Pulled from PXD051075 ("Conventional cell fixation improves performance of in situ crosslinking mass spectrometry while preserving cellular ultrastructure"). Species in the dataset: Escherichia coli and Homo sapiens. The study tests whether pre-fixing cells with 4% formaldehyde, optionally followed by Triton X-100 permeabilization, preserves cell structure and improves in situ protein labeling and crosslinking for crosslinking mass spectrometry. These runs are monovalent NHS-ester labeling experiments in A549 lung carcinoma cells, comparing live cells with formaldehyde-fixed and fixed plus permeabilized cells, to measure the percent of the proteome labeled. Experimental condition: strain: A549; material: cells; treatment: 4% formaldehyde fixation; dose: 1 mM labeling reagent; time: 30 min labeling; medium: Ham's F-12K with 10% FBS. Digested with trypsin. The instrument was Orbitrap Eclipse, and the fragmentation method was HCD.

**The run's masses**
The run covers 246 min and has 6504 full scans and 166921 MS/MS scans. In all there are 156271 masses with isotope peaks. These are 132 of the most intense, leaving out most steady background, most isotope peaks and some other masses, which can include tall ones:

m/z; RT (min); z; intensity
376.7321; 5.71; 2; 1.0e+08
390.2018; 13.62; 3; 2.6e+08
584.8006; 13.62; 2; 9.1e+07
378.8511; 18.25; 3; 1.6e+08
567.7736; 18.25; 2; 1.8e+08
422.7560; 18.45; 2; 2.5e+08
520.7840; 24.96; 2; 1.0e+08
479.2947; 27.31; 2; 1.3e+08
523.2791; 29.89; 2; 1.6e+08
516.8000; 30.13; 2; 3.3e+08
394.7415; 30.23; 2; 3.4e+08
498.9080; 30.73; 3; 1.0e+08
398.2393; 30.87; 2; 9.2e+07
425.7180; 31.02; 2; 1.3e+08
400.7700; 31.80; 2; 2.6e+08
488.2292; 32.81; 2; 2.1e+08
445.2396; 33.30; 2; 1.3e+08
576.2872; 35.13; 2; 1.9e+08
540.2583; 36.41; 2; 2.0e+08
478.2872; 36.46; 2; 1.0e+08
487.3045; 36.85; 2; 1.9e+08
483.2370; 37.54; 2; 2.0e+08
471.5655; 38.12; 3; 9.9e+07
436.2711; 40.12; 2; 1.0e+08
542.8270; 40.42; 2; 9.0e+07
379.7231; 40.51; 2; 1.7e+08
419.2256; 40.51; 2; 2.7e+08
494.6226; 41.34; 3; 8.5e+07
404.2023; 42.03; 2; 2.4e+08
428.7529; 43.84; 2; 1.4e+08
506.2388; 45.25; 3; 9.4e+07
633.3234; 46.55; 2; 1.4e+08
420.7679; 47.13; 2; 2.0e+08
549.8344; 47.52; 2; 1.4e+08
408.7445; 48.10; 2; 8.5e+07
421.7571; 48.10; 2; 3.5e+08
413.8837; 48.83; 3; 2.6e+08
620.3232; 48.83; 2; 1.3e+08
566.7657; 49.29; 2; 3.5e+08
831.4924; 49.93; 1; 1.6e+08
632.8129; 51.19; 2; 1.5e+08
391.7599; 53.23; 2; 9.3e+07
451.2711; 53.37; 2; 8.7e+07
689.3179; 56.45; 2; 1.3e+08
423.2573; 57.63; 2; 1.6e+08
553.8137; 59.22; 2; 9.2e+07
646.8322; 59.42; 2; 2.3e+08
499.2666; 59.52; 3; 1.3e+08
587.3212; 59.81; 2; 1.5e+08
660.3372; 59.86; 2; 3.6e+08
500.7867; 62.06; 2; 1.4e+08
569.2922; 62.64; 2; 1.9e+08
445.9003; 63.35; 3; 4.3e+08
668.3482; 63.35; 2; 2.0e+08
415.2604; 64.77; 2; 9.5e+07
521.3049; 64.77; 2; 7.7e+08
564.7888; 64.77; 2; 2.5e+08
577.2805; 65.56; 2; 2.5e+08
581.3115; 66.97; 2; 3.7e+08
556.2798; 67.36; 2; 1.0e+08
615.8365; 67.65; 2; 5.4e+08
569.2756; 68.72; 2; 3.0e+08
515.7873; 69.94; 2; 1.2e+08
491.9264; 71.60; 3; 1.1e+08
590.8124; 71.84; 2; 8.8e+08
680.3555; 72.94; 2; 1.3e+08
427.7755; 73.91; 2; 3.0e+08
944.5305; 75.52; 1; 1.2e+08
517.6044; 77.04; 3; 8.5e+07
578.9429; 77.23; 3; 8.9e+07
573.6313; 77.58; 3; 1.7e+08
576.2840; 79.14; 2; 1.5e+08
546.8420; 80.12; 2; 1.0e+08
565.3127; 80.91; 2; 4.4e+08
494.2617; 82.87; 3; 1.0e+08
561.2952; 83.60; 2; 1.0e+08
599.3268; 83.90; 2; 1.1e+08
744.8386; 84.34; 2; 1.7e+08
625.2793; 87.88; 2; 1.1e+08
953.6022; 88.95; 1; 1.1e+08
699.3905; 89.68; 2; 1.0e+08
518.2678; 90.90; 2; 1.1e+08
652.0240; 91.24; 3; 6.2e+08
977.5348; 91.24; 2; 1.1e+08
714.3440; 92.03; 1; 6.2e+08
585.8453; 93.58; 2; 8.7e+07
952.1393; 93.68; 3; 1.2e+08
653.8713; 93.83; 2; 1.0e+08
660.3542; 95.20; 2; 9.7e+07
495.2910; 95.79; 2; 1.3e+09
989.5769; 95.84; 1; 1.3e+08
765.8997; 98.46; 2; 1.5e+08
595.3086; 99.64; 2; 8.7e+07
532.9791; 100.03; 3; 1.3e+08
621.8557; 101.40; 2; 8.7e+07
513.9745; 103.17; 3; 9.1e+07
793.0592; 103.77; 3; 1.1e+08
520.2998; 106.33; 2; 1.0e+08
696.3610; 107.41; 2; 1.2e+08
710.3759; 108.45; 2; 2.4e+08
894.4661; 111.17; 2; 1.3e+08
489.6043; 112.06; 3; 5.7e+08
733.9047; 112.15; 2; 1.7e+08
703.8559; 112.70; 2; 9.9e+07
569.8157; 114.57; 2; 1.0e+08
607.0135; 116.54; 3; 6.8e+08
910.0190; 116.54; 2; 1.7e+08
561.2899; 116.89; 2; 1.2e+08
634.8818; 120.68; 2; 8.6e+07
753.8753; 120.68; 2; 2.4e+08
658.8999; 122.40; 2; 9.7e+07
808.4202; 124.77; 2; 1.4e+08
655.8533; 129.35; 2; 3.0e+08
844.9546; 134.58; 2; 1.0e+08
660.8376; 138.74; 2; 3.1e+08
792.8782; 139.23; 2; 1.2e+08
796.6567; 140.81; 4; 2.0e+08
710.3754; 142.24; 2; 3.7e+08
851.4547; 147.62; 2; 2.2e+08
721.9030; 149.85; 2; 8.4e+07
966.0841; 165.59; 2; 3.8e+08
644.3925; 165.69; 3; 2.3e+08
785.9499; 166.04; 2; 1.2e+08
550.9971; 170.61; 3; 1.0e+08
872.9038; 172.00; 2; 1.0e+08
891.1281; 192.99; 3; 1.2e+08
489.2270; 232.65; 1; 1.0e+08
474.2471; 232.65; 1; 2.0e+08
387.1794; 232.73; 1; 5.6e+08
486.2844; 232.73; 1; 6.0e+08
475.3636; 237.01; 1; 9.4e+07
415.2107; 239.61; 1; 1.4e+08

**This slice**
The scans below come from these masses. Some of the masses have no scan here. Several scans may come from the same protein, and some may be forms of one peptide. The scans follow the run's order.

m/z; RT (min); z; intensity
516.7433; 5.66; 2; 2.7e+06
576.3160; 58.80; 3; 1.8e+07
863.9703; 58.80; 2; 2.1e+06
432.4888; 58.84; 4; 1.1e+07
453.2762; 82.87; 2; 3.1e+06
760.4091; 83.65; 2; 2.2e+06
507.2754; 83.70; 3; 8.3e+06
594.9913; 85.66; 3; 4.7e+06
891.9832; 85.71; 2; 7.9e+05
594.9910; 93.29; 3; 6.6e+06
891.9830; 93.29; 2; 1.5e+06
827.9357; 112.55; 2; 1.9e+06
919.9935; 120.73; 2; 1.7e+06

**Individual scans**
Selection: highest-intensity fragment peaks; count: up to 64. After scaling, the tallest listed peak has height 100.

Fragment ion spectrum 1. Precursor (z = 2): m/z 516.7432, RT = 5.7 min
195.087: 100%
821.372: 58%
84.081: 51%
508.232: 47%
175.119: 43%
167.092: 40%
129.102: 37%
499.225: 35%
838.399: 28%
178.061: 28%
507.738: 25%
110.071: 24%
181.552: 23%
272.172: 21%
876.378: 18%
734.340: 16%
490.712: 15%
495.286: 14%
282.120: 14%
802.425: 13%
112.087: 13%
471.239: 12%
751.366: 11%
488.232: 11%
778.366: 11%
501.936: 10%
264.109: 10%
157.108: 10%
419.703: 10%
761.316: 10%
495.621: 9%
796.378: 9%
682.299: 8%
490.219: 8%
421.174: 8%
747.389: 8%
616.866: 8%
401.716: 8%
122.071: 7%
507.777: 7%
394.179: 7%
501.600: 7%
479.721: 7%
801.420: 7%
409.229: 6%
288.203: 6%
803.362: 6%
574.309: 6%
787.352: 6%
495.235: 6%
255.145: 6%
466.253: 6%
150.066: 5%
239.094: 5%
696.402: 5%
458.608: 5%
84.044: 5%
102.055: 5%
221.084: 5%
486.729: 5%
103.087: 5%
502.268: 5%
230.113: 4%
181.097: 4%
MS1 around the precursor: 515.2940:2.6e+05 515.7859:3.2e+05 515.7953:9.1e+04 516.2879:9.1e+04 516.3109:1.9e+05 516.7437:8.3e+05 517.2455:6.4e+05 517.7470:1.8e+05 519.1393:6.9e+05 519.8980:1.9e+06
Matches:
  GHSC[Carbamidomethyl]YRPR 99%
Identified fragments: 175.119 is y1 +R; 272.172 is y2 +P; 751.366 is y5 +C[Carbamidomethyl]YR; 838.399 is y6 +S; 419.703 is y6²⁺; 488.232 is y7²⁺ +H; 195.087 is b2 +GH; 282.120 is b3 +S; 761.316 is b6 +C[Carbamidomethyl]YR; 157.108 is y1-H2O; 255.145 is y2-NH3; 574.309 is y4-NH3; 734.340 is y5-NH3; 821.372 is y6-NH3; 479.721 is y7-NH3²⁺; 264.109 is b3-H2O; 421.174 is b7-NH3²⁺; 167.092 is a2; 507.738 is precursor-H2O²⁺; 508.232 is precursor-NH3²⁺; 110.071 is imm(H); 112.087 is imm(R-NH3)

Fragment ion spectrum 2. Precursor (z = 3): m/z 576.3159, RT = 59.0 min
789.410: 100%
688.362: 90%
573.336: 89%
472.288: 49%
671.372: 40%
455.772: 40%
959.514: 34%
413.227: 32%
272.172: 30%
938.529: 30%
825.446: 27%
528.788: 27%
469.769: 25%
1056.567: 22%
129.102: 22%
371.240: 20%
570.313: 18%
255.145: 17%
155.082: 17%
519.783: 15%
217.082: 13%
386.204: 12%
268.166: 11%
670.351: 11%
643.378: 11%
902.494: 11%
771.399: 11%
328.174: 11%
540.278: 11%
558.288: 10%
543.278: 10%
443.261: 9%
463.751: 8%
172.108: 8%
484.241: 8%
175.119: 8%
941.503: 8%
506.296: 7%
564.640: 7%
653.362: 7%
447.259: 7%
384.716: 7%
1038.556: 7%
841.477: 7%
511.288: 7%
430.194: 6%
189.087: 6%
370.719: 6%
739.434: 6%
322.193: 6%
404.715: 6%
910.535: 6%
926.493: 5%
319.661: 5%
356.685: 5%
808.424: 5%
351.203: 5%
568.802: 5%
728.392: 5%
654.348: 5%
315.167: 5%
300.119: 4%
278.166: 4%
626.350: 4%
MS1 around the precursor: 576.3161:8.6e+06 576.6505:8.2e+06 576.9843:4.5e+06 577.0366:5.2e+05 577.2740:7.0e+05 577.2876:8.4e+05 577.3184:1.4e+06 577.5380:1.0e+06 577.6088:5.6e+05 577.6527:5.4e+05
Matches:
  KGEKDIPGLTDTTVPR 99%
Identified fragments: 175.119 is y1 +R; 272.172 is y2 +P; 371.240 is y3 +V; 472.288 is y4 +T; 573.336 is y5 +T; 688.362 is y6 +D; 789.410 is y7 +T; 902.494 is y8 +L; 959.514 is y9 +G; 1056.567 is y10 +P; 528.788 is y10²⁺; 315.167 is b3 +KGE; 443.261 is b4 +K; 558.288 is b5 +D; 671.372 is b6 +I; 384.716 is b7²⁺ +P; 825.446 is b8 +G; 413.227 is b8²⁺; 938.529 is b9 +L; 469.769 is b9²⁺; 728.392 is b14²⁺; 255.145 is y2-NH3; 278.166 is y5-H2O²⁺; 670.351 is y6-H2O; 386.204 is y7-H2O²⁺; 941.503 is y9-H2O; 1038.556 is y10-H2O; 519.783 is y10-H2O²⁺; 540.278 is b5-H2O; 653.362 is b6-H2O; 654.348 is b6-NH3; 808.424 is b8-NH3; 404.715 is b8-NH3²⁺; 511.288 is b10-H2O²⁺; 568.802 is b11-H2O²⁺; 643.378 is a6; 910.535 is a9; 570.313 is precursor-H2O³⁺; 155.082 is internal PG; 189.087 is internal TD-CO; 217.082 is internal TD; 268.166 is internal IPG; 430.194 is internal GEKD; 484.241 is internal PGLTD

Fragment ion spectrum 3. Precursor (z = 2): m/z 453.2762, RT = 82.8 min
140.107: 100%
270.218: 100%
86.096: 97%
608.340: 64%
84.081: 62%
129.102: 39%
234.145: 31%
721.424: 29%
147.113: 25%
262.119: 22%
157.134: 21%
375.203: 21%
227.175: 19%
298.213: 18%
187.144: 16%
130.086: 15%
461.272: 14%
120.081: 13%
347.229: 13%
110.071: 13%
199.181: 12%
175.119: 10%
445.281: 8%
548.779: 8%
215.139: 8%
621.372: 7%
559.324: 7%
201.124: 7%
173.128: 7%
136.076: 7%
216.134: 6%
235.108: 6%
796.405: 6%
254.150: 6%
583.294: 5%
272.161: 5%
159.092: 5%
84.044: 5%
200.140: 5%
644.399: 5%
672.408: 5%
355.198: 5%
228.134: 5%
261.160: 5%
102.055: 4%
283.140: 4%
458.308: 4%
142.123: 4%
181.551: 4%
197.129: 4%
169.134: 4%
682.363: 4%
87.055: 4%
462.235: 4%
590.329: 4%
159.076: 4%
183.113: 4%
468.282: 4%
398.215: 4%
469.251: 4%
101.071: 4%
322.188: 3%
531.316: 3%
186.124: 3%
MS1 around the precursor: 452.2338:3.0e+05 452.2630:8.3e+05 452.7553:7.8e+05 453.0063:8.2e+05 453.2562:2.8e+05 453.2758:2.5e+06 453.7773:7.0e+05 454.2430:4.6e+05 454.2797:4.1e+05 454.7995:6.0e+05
Matches:
  K[Propionyl]LFNLSK 90%
Identified fragments: 147.113 is y1 +K; 234.145 is y2 +S; 347.229 is y3 +L; 461.272 is y4 +N; 608.340 is y5 +F; 721.424 is y6 +L; 298.213 is b2 +K[Propionyl]L; 445.281 is b3 +F; 559.324 is b4 +N; 672.408 is b5 +L; 129.102 is y1-H2O; 130.086 is y1-NH3; 216.134 is y2-H2O; 590.329 is y5-H2O; 157.134 is a1; 270.218 is a2; 173.128 is internal LS-CO; 183.113 is internal LS-H2O; 200.140 is internal NL-CO; 201.124 is internal LS; 228.134 is internal NL; 261.160 is internal LF; 262.119 is internal FN; 375.203 is internal LFN; 462.235 is internal FNLS; 84.081 is imm(K-NH3); 86.096 is imm(L/I); 87.055 is imm(N); 120.081 is imm(F)

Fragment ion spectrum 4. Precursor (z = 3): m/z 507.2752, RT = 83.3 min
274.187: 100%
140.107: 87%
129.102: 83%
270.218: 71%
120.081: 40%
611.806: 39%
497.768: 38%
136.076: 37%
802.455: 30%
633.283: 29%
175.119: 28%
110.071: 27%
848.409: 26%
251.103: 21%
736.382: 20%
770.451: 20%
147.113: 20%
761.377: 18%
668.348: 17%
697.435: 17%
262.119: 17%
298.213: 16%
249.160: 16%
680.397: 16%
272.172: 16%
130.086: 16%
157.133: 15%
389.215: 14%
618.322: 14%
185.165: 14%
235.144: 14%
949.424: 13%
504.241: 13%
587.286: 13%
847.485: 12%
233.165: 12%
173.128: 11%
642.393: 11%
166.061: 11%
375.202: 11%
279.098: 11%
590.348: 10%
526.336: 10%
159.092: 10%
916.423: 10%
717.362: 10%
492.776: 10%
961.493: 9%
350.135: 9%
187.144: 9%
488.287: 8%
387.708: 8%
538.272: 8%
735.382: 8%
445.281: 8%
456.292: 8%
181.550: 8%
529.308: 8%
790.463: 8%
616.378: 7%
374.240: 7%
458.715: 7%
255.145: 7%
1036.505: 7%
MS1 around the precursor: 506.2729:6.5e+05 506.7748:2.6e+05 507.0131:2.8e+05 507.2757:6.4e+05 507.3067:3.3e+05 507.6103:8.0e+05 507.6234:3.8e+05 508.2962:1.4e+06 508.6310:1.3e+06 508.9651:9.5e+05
Relative to scan 3, the neutral mass is about 614.27 Da heavier. Shared peaks include scan 3's b2 and b3. Shifted by that mass: scan 3's y1 to 761.377 (y6 here), y2 to 848.409 (y7 here), y3 to 961.493 (y8 here).
Matches:
  K[Propionyl]LFNLSKEDDVR 90%
Identified fragments: 175.119 is y1 +R; 274.187 is y2 +V; 389.215 is y3 +D; 504.241 is y4 +D; 633.283 is y5 +E; 761.377 is y6 +K; 848.409 is y7 +S; 961.493 is y8 +L; 538.272 is y9²⁺ +N; 611.806 is y10²⁺ +F; 668.348 is y11²⁺ +L; 298.213 is b2 +K[Propionyl]L; 445.281 is b3 +F; 157.133 is a1; 270.218 is a2; 375.202 is internal LFN; 488.287 is internal LFNL; 120.081 is imm(F)

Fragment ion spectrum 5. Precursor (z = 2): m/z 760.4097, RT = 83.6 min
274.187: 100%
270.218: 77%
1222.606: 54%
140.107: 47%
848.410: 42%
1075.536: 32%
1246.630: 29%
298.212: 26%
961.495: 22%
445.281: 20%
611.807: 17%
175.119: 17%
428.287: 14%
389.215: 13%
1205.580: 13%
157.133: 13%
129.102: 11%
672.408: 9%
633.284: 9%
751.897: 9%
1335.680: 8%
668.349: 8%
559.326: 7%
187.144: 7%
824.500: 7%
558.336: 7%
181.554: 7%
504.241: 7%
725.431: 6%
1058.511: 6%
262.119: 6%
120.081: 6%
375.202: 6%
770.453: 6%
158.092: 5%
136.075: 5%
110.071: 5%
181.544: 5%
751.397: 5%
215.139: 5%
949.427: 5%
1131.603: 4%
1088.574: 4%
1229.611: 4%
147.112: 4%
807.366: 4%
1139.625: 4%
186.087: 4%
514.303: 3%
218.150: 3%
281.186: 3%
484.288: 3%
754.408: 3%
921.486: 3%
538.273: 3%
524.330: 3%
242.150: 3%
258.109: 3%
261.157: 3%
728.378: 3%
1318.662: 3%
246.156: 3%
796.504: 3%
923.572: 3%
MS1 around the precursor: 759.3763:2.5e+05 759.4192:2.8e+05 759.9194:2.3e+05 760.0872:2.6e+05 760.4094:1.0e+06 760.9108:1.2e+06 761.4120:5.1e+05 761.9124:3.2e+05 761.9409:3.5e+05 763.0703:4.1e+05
Same neutral mass as scan 4, in a different charge state and at about the same time. Shared peaks include scan 4's y3, y4, y5, y7, y8, y9²⁺, y10²⁺ and y11²⁺.
Matches:
  K[Propionyl]LFNLSKEDDVR 85%
Identified fragments: 175.119 is y1 +R; 274.187 is y2 +V; 389.215 is y3 +D; 504.241 is y4 +D; 633.284 is y5 +E; 848.410 is y7 +SK; 961.495 is y8 +L; 1075.536 is y9 +N; 538.273 is y9²⁺; 1222.606 is y10 +F; 611.807 is y10²⁺; 1335.680 is y11 +L; 668.349 is y11²⁺; 298.212 is b2 +K[Propionyl]L; 445.281 is b3 +F; 559.326 is b4 +N; 672.408 is b5 +L; 1131.603 is b9; 1246.630 is b10 +D; 158.092 is y1-NH3; 1058.511 is y9-NH3; 1205.580 is y10-NH3; 1318.662 is y11-NH3; 281.186 is b2-NH3; 1229.611 is b10-NH3; 157.133 is a1; 270.218 is a2; 751.397 is precursor-H2O²⁺; 751.897 is precursor-NH3²⁺; 262.119 is internal FN; 375.202 is internal LFN; 120.081 is imm(F)

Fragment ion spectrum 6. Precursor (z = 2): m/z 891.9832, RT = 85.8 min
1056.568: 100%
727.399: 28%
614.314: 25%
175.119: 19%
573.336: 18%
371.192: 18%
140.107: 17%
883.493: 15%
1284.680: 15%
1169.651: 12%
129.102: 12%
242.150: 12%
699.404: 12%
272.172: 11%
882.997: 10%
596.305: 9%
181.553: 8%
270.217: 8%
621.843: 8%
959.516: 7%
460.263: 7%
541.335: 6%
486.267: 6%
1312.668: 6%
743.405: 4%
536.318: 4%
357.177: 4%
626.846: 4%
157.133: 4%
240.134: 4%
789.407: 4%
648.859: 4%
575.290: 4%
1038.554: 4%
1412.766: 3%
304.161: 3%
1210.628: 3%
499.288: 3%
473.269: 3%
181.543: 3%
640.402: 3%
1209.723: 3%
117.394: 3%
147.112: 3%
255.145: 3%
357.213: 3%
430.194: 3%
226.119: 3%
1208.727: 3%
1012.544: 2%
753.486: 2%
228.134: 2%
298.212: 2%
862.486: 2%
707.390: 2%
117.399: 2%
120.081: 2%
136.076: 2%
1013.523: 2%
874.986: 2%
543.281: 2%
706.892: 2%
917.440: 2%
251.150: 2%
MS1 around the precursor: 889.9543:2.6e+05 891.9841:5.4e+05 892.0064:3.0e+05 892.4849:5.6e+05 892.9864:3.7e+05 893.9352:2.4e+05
Relative to scan 2, the neutral mass is about 56.03 Da heavier. The peaks in common include scan 2's y1, y2, y5, y7, y9 and y10. Shifted by that mass: scan 2's b3 to 371.192, b4 to 499.288, b5 to 614.314, b6 to 727.399.
Matches:
  K[Propionyl]GEKDIPGLTDTTVPR 85%
Identified fragments: 175.119 is y1 +R; 272.172 is y2 +P; 573.336 is y5 +TTV; 789.407 is y7 +TD; 959.516 is y9 +GL; 1056.568 is y10 +P; 1169.651 is y11 +I; 1284.680 is y12 +D; 1412.766 is y13 +K; 706.892 is y13²⁺; 242.150 is b2 +K[Propionyl]G; 371.192 is b3 +E; 499.288 is b4 +K; 614.314 is b5 +D; 727.399 is b6 +I; 1210.628 is b11; 255.145 is y2-NH3; 1038.554 is y10-H2O; 596.305 is b5-H2O; 157.133 is a1; 699.404 is a6; 357.213 is internal KDI; 430.194 is internal GEKD; 707.390 is y13²⁺ 13C

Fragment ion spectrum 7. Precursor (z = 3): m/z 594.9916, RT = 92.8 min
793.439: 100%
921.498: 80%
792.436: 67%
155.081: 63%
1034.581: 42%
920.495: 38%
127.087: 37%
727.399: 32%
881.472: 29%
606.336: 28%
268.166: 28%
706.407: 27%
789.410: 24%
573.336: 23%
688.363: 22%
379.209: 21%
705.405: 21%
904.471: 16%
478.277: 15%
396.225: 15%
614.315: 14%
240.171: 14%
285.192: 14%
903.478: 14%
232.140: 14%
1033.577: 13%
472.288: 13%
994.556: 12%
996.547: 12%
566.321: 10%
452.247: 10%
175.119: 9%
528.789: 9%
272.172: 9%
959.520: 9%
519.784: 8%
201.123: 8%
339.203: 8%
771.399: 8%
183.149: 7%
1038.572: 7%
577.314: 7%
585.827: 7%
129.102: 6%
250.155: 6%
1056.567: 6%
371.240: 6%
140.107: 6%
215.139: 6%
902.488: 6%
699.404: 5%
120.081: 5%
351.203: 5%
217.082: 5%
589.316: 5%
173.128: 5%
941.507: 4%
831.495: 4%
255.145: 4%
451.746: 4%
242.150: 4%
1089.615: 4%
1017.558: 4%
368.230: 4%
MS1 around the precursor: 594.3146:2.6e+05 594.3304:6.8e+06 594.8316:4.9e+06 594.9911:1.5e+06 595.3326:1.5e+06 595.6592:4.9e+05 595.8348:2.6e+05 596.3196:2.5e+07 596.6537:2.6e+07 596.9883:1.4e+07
The same neutral mass as scan 6, at another charge, but 7 min later. A modification may sit on another residue here, which would move the fragments between the two sites. Shared peaks include scan 6's b5, b6, y1, y2, y5, y7, y9 and y10.
Matches:
  KGEK[Propionyl]DIPGLTDTTVPR 50%
  K[Propionyl]GEKDIPGLTDTTVPR 40%
Identified fragments under the best match: 175.119 is y1 +R; 272.172 is y2 +P; 371.240 is y3 +V; 472.288 is y4 +T; 573.336 is y5 +T; 688.363 is y6 +D; 789.410 is y7 +T; 902.488 is y8 +L; 451.746 is y8²⁺; 959.520 is y9 +G; 1056.567 is y10 +P; 528.789 is y10²⁺; 614.315 is b5; 727.399 is b6 +I; 881.472 is b8 +PG; 994.556 is b9 +L; 255.145 is y2-NH3; 771.399 is y7-H2O; 941.507 is y9-H2O; 519.784 is y10-H2O²⁺; 699.404 is a6; 589.316 is precursor-NH3³⁺; 268.166 is internal IPG

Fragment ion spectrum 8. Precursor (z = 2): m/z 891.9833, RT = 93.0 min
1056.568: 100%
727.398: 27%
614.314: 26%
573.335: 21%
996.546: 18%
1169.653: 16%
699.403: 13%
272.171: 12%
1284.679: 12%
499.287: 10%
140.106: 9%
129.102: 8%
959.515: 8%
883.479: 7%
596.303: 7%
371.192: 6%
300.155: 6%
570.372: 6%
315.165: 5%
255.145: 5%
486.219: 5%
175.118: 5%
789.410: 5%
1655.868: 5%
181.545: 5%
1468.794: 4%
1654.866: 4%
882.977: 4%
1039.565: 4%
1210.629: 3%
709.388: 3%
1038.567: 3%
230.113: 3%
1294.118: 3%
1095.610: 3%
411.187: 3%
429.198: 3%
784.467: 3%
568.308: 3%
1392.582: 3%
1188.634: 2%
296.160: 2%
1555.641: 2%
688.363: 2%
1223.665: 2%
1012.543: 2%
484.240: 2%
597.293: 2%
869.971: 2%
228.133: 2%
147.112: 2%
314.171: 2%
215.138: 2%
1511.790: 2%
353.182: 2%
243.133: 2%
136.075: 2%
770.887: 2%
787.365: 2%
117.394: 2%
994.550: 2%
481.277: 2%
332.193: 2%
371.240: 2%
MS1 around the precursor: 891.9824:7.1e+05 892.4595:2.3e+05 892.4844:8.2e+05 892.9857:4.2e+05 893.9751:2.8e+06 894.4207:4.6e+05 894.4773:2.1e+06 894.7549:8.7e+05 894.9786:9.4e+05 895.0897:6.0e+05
The same precursor as scan 6, but 7 min later. A modification may sit on another residue here, which would move the fragments between the two sites. Recurring here: that scan's y1, y2, y5, y7, y9, y10, y11 and y12.
Matches:
  KGEK[Propionyl]DIPGLTDTTVPR 90%
Identified fragments: 175.118 is y1 +R; 272.171 is y2 +P; 371.240 is y3 +V; 573.335 is y5 +TT; 688.363 is y6 +D; 789.410 is y7 +T; 959.515 is y9 +GL; 1056.568 is y10 +P; 1169.653 is y11 +I; 1284.679 is y12 +D; 1468.794 is y13 +K[Propionyl]; 1654.866 is y15 +GE; 315.165 is b3 +KGE; 499.287 is b4 +K[Propionyl]; 614.314 is b5 +D; 727.398 is b6 +I; 994.550 is b9 +PGL; 1095.610 is b10 +T; 1210.629 is b11 +D; 1511.790 is b14 +TTV; 255.145 is y2-NH3; 481.277 is b4-H2O; 596.303 is b5-H2O; 597.293 is b5-NH3; 709.388 is b6-H2O; 699.403 is a6; 882.977 is precursor-H2O²⁺; 215.138 is internal LT; 296.160 is internal EK[Propionyl]-H2O; 300.155 is internal K[Propionyl]D; 314.171 is internal EK[Propionyl]; 353.182 is internal GEK[Propionyl]-H2O; 371.192 is internal GEK[Propionyl]; 411.187 is internal EK[Propionyl]D-H2O; 429.198 is internal EK[Propionyl]D; 484.240 is internal PGLTD; 486.219 is internal GEK[Propionyl]D; 883.479 is precursor-H2O²⁺ 13C; 1655.868 is y15 13C

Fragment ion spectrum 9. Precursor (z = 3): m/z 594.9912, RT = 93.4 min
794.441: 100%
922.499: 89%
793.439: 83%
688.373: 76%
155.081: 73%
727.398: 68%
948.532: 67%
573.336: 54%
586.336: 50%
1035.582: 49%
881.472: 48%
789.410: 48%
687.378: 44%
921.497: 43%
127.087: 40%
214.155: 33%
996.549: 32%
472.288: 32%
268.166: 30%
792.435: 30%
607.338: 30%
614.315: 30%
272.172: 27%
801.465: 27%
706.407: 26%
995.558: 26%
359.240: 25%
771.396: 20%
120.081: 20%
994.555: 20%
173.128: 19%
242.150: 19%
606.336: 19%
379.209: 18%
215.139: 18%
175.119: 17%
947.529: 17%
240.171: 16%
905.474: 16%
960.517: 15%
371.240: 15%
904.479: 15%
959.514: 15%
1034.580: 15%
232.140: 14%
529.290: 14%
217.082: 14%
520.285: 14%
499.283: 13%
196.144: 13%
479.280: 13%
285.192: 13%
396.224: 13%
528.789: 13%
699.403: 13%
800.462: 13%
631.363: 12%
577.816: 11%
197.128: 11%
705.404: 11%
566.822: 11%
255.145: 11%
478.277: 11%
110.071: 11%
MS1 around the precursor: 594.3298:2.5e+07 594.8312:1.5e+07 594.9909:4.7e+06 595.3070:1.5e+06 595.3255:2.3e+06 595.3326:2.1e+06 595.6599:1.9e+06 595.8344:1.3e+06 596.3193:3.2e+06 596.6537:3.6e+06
The same neutral mass as scan 6, at another charge, but 8 min later. Recurring here: scan 6's b4, b5, b6, y1, y2, y5, y7 and y9.
Matches:
  K[Propionyl]GEKDIPGLTDTTVPR 75%
  KGEK[Propionyl]DIPGLTDTTVPR 15%
Identified fragments under the best match: 175.119 is y1 +R; 272.172 is y2 +P; 371.240 is y3 +V; 472.288 is y4 +T; 573.336 is y5 +T; 789.410 is y7 +TD; 959.514 is y9 +GL; 528.789 is y10²⁺ +P; 242.150 is b2 +K[Propionyl]G; 499.283 is b4 +EK; 614.315 is b5 +D; 727.398 is b6 +I; 881.472 is b8 +PG; 994.555 is b9 +L; 255.145 is y2-NH3; 771.396 is y7-H2O; 214.155 is a2; 699.403 is a6; 268.166 is internal IPG; 529.290 is y10²⁺ 13C; 960.517 is y9 13C

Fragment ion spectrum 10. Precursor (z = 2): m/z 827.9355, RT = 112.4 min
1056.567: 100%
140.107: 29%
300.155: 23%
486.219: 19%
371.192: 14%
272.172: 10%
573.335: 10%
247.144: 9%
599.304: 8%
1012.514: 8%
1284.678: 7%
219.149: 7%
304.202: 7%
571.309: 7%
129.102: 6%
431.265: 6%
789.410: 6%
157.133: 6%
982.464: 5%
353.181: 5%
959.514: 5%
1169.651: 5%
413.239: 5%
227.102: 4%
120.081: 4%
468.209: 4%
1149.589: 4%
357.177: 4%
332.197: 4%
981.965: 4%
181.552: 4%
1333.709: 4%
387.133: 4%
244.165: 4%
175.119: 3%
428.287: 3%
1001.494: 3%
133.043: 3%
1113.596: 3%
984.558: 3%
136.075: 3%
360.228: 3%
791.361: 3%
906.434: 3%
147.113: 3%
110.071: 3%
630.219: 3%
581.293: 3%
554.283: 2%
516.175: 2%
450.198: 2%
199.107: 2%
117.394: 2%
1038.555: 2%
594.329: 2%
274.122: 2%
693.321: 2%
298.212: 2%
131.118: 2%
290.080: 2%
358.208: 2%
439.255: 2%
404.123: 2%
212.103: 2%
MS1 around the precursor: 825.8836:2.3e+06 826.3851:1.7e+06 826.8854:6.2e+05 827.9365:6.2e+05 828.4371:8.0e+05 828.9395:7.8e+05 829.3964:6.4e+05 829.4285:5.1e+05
Relative to scan 6, this peptide measures about 128.10 Da lighter. Shared peaks include that scan's y1, y2, y5, y7, y9, y10, y11 and y12. Shifted by that mass: that scan's b4 to 371.192 (b3 here), b5 to 486.219 (b4 here), b6 to 599.304 (b5 here).
Matches:
  GEK[Propionyl]DIPGLTDTTVPR 90%
Identified fragments: 175.119 is y1 +R; 272.172 is y2 +P; 573.335 is y5 +TTV; 789.410 is y7 +TD; 959.514 is y9 +GL; 1056.567 is y10 +P; 1169.651 is y11 +I; 1284.678 is y12 +D; 371.192 is b3 +GEK[Propionyl]; 486.219 is b4 +D; 599.304 is b5 +I; 1038.555 is y10-H2O; 353.181 is b3-H2O; 468.209 is b4-H2O; 581.293 is b5-H2O; 571.309 is a5; 300.155 is internal K[Propionyl]D; 413.239 is internal K[Propionyl]DI

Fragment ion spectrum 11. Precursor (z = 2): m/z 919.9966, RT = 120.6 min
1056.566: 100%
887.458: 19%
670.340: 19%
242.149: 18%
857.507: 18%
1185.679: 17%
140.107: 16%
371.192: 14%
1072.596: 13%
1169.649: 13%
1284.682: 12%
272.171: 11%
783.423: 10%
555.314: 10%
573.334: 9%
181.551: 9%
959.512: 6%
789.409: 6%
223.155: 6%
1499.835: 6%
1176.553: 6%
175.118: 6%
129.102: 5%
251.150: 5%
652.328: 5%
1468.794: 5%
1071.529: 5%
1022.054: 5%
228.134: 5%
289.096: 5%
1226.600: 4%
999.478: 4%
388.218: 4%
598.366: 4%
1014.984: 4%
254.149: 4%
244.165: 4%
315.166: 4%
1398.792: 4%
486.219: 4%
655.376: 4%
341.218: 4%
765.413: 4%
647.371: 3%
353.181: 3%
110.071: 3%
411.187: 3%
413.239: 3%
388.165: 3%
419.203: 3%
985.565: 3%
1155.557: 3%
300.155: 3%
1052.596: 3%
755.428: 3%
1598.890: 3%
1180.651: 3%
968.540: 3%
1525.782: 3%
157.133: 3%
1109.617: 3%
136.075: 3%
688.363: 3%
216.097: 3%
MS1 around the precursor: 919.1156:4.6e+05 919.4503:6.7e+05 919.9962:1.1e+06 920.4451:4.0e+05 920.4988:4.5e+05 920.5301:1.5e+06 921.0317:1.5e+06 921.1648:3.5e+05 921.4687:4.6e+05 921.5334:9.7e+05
Against scan 8, the neutral mass is about 56.03 Da heavier. The peaks in common include that scan's y5, y6, y7, y9, y10, y11, y12 and y13. Shifted by that mass: that scan's b3 to 371.192, b4 to 555.314, b5 to 670.340, b6 to 783.423.
Matches:
  K[Propionyl]GEK[Propionyl]DIPGLTDTTVPR 90%
Identified fragments: 175.118 is y1 +R; 272.171 is y2 +P; 573.334 is y5 +TTV; 688.363 is y6 +D; 789.409 is y7 +T; 959.512 is y9 +GL; 1056.566 is y10 +P; 1169.649 is y11 +I; 1284.682 is y12 +D; 1468.794 is y13 +K[Propionyl]; 242.149 is b2 +K[Propionyl]G; 371.192 is b3 +E; 555.314 is b4 +K[Propionyl]; 670.340 is b5 +D; 783.423 is b6 +I; 353.181 is b3-H2O; 652.328 is b5-H2O; 765.413 is b6-H2O; 157.133 is a1; 755.428 is a6; 300.155 is internal K[Propionyl]D; 413.239 is internal K[Propionyl]DI; 486.219 is internal GEK[Propionyl]D

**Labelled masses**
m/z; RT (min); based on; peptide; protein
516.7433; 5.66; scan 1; GHSC[Carbamidomethyl]YRPR; RPS6
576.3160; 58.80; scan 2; KGEKDIPGLTDTTVPR; RPS6
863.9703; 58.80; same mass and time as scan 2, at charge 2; KGEKDIPGLTDTTVPR; RPS6
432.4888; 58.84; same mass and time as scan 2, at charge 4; KGEKDIPGLTDTTVPR; RPS6
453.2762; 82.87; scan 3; K[Propionyl]LFNLSK; RPS6
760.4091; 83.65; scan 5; K[Propionyl]LFNLSKEDDVR; RPS6
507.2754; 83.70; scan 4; K[Propionyl]LFNLSKEDDVR; RPS6
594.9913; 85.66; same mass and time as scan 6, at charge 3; K[Propionyl]GEKDIPGLTDTTVPR; RPS6
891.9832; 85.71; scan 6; K[Propionyl]GEKDIPGLTDTTVPR; RPS6
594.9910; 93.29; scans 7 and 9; K[Propionyl]GEKDIPGLTDTTVPR (site uncertain); RPS6
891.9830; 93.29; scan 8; KGEK[Propionyl]DIPGLTDTTVPR; RPS6
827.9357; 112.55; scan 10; GEK[Propionyl]DIPGLTDTTVPR; RPS6
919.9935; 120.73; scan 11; K[Propionyl]GEK[Propionyl]DIPGLTDTTVPR; RPS6

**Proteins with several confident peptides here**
- Scans 1, 2, 3, 4, 5, 6, 7, 8, 9, 10 and 11: 5 peptides of Small ribosomal subunit protein eS6 (RPS6, P62753). These scans cover residues 80-87, 116-131 and 143-154 of its 249 residues.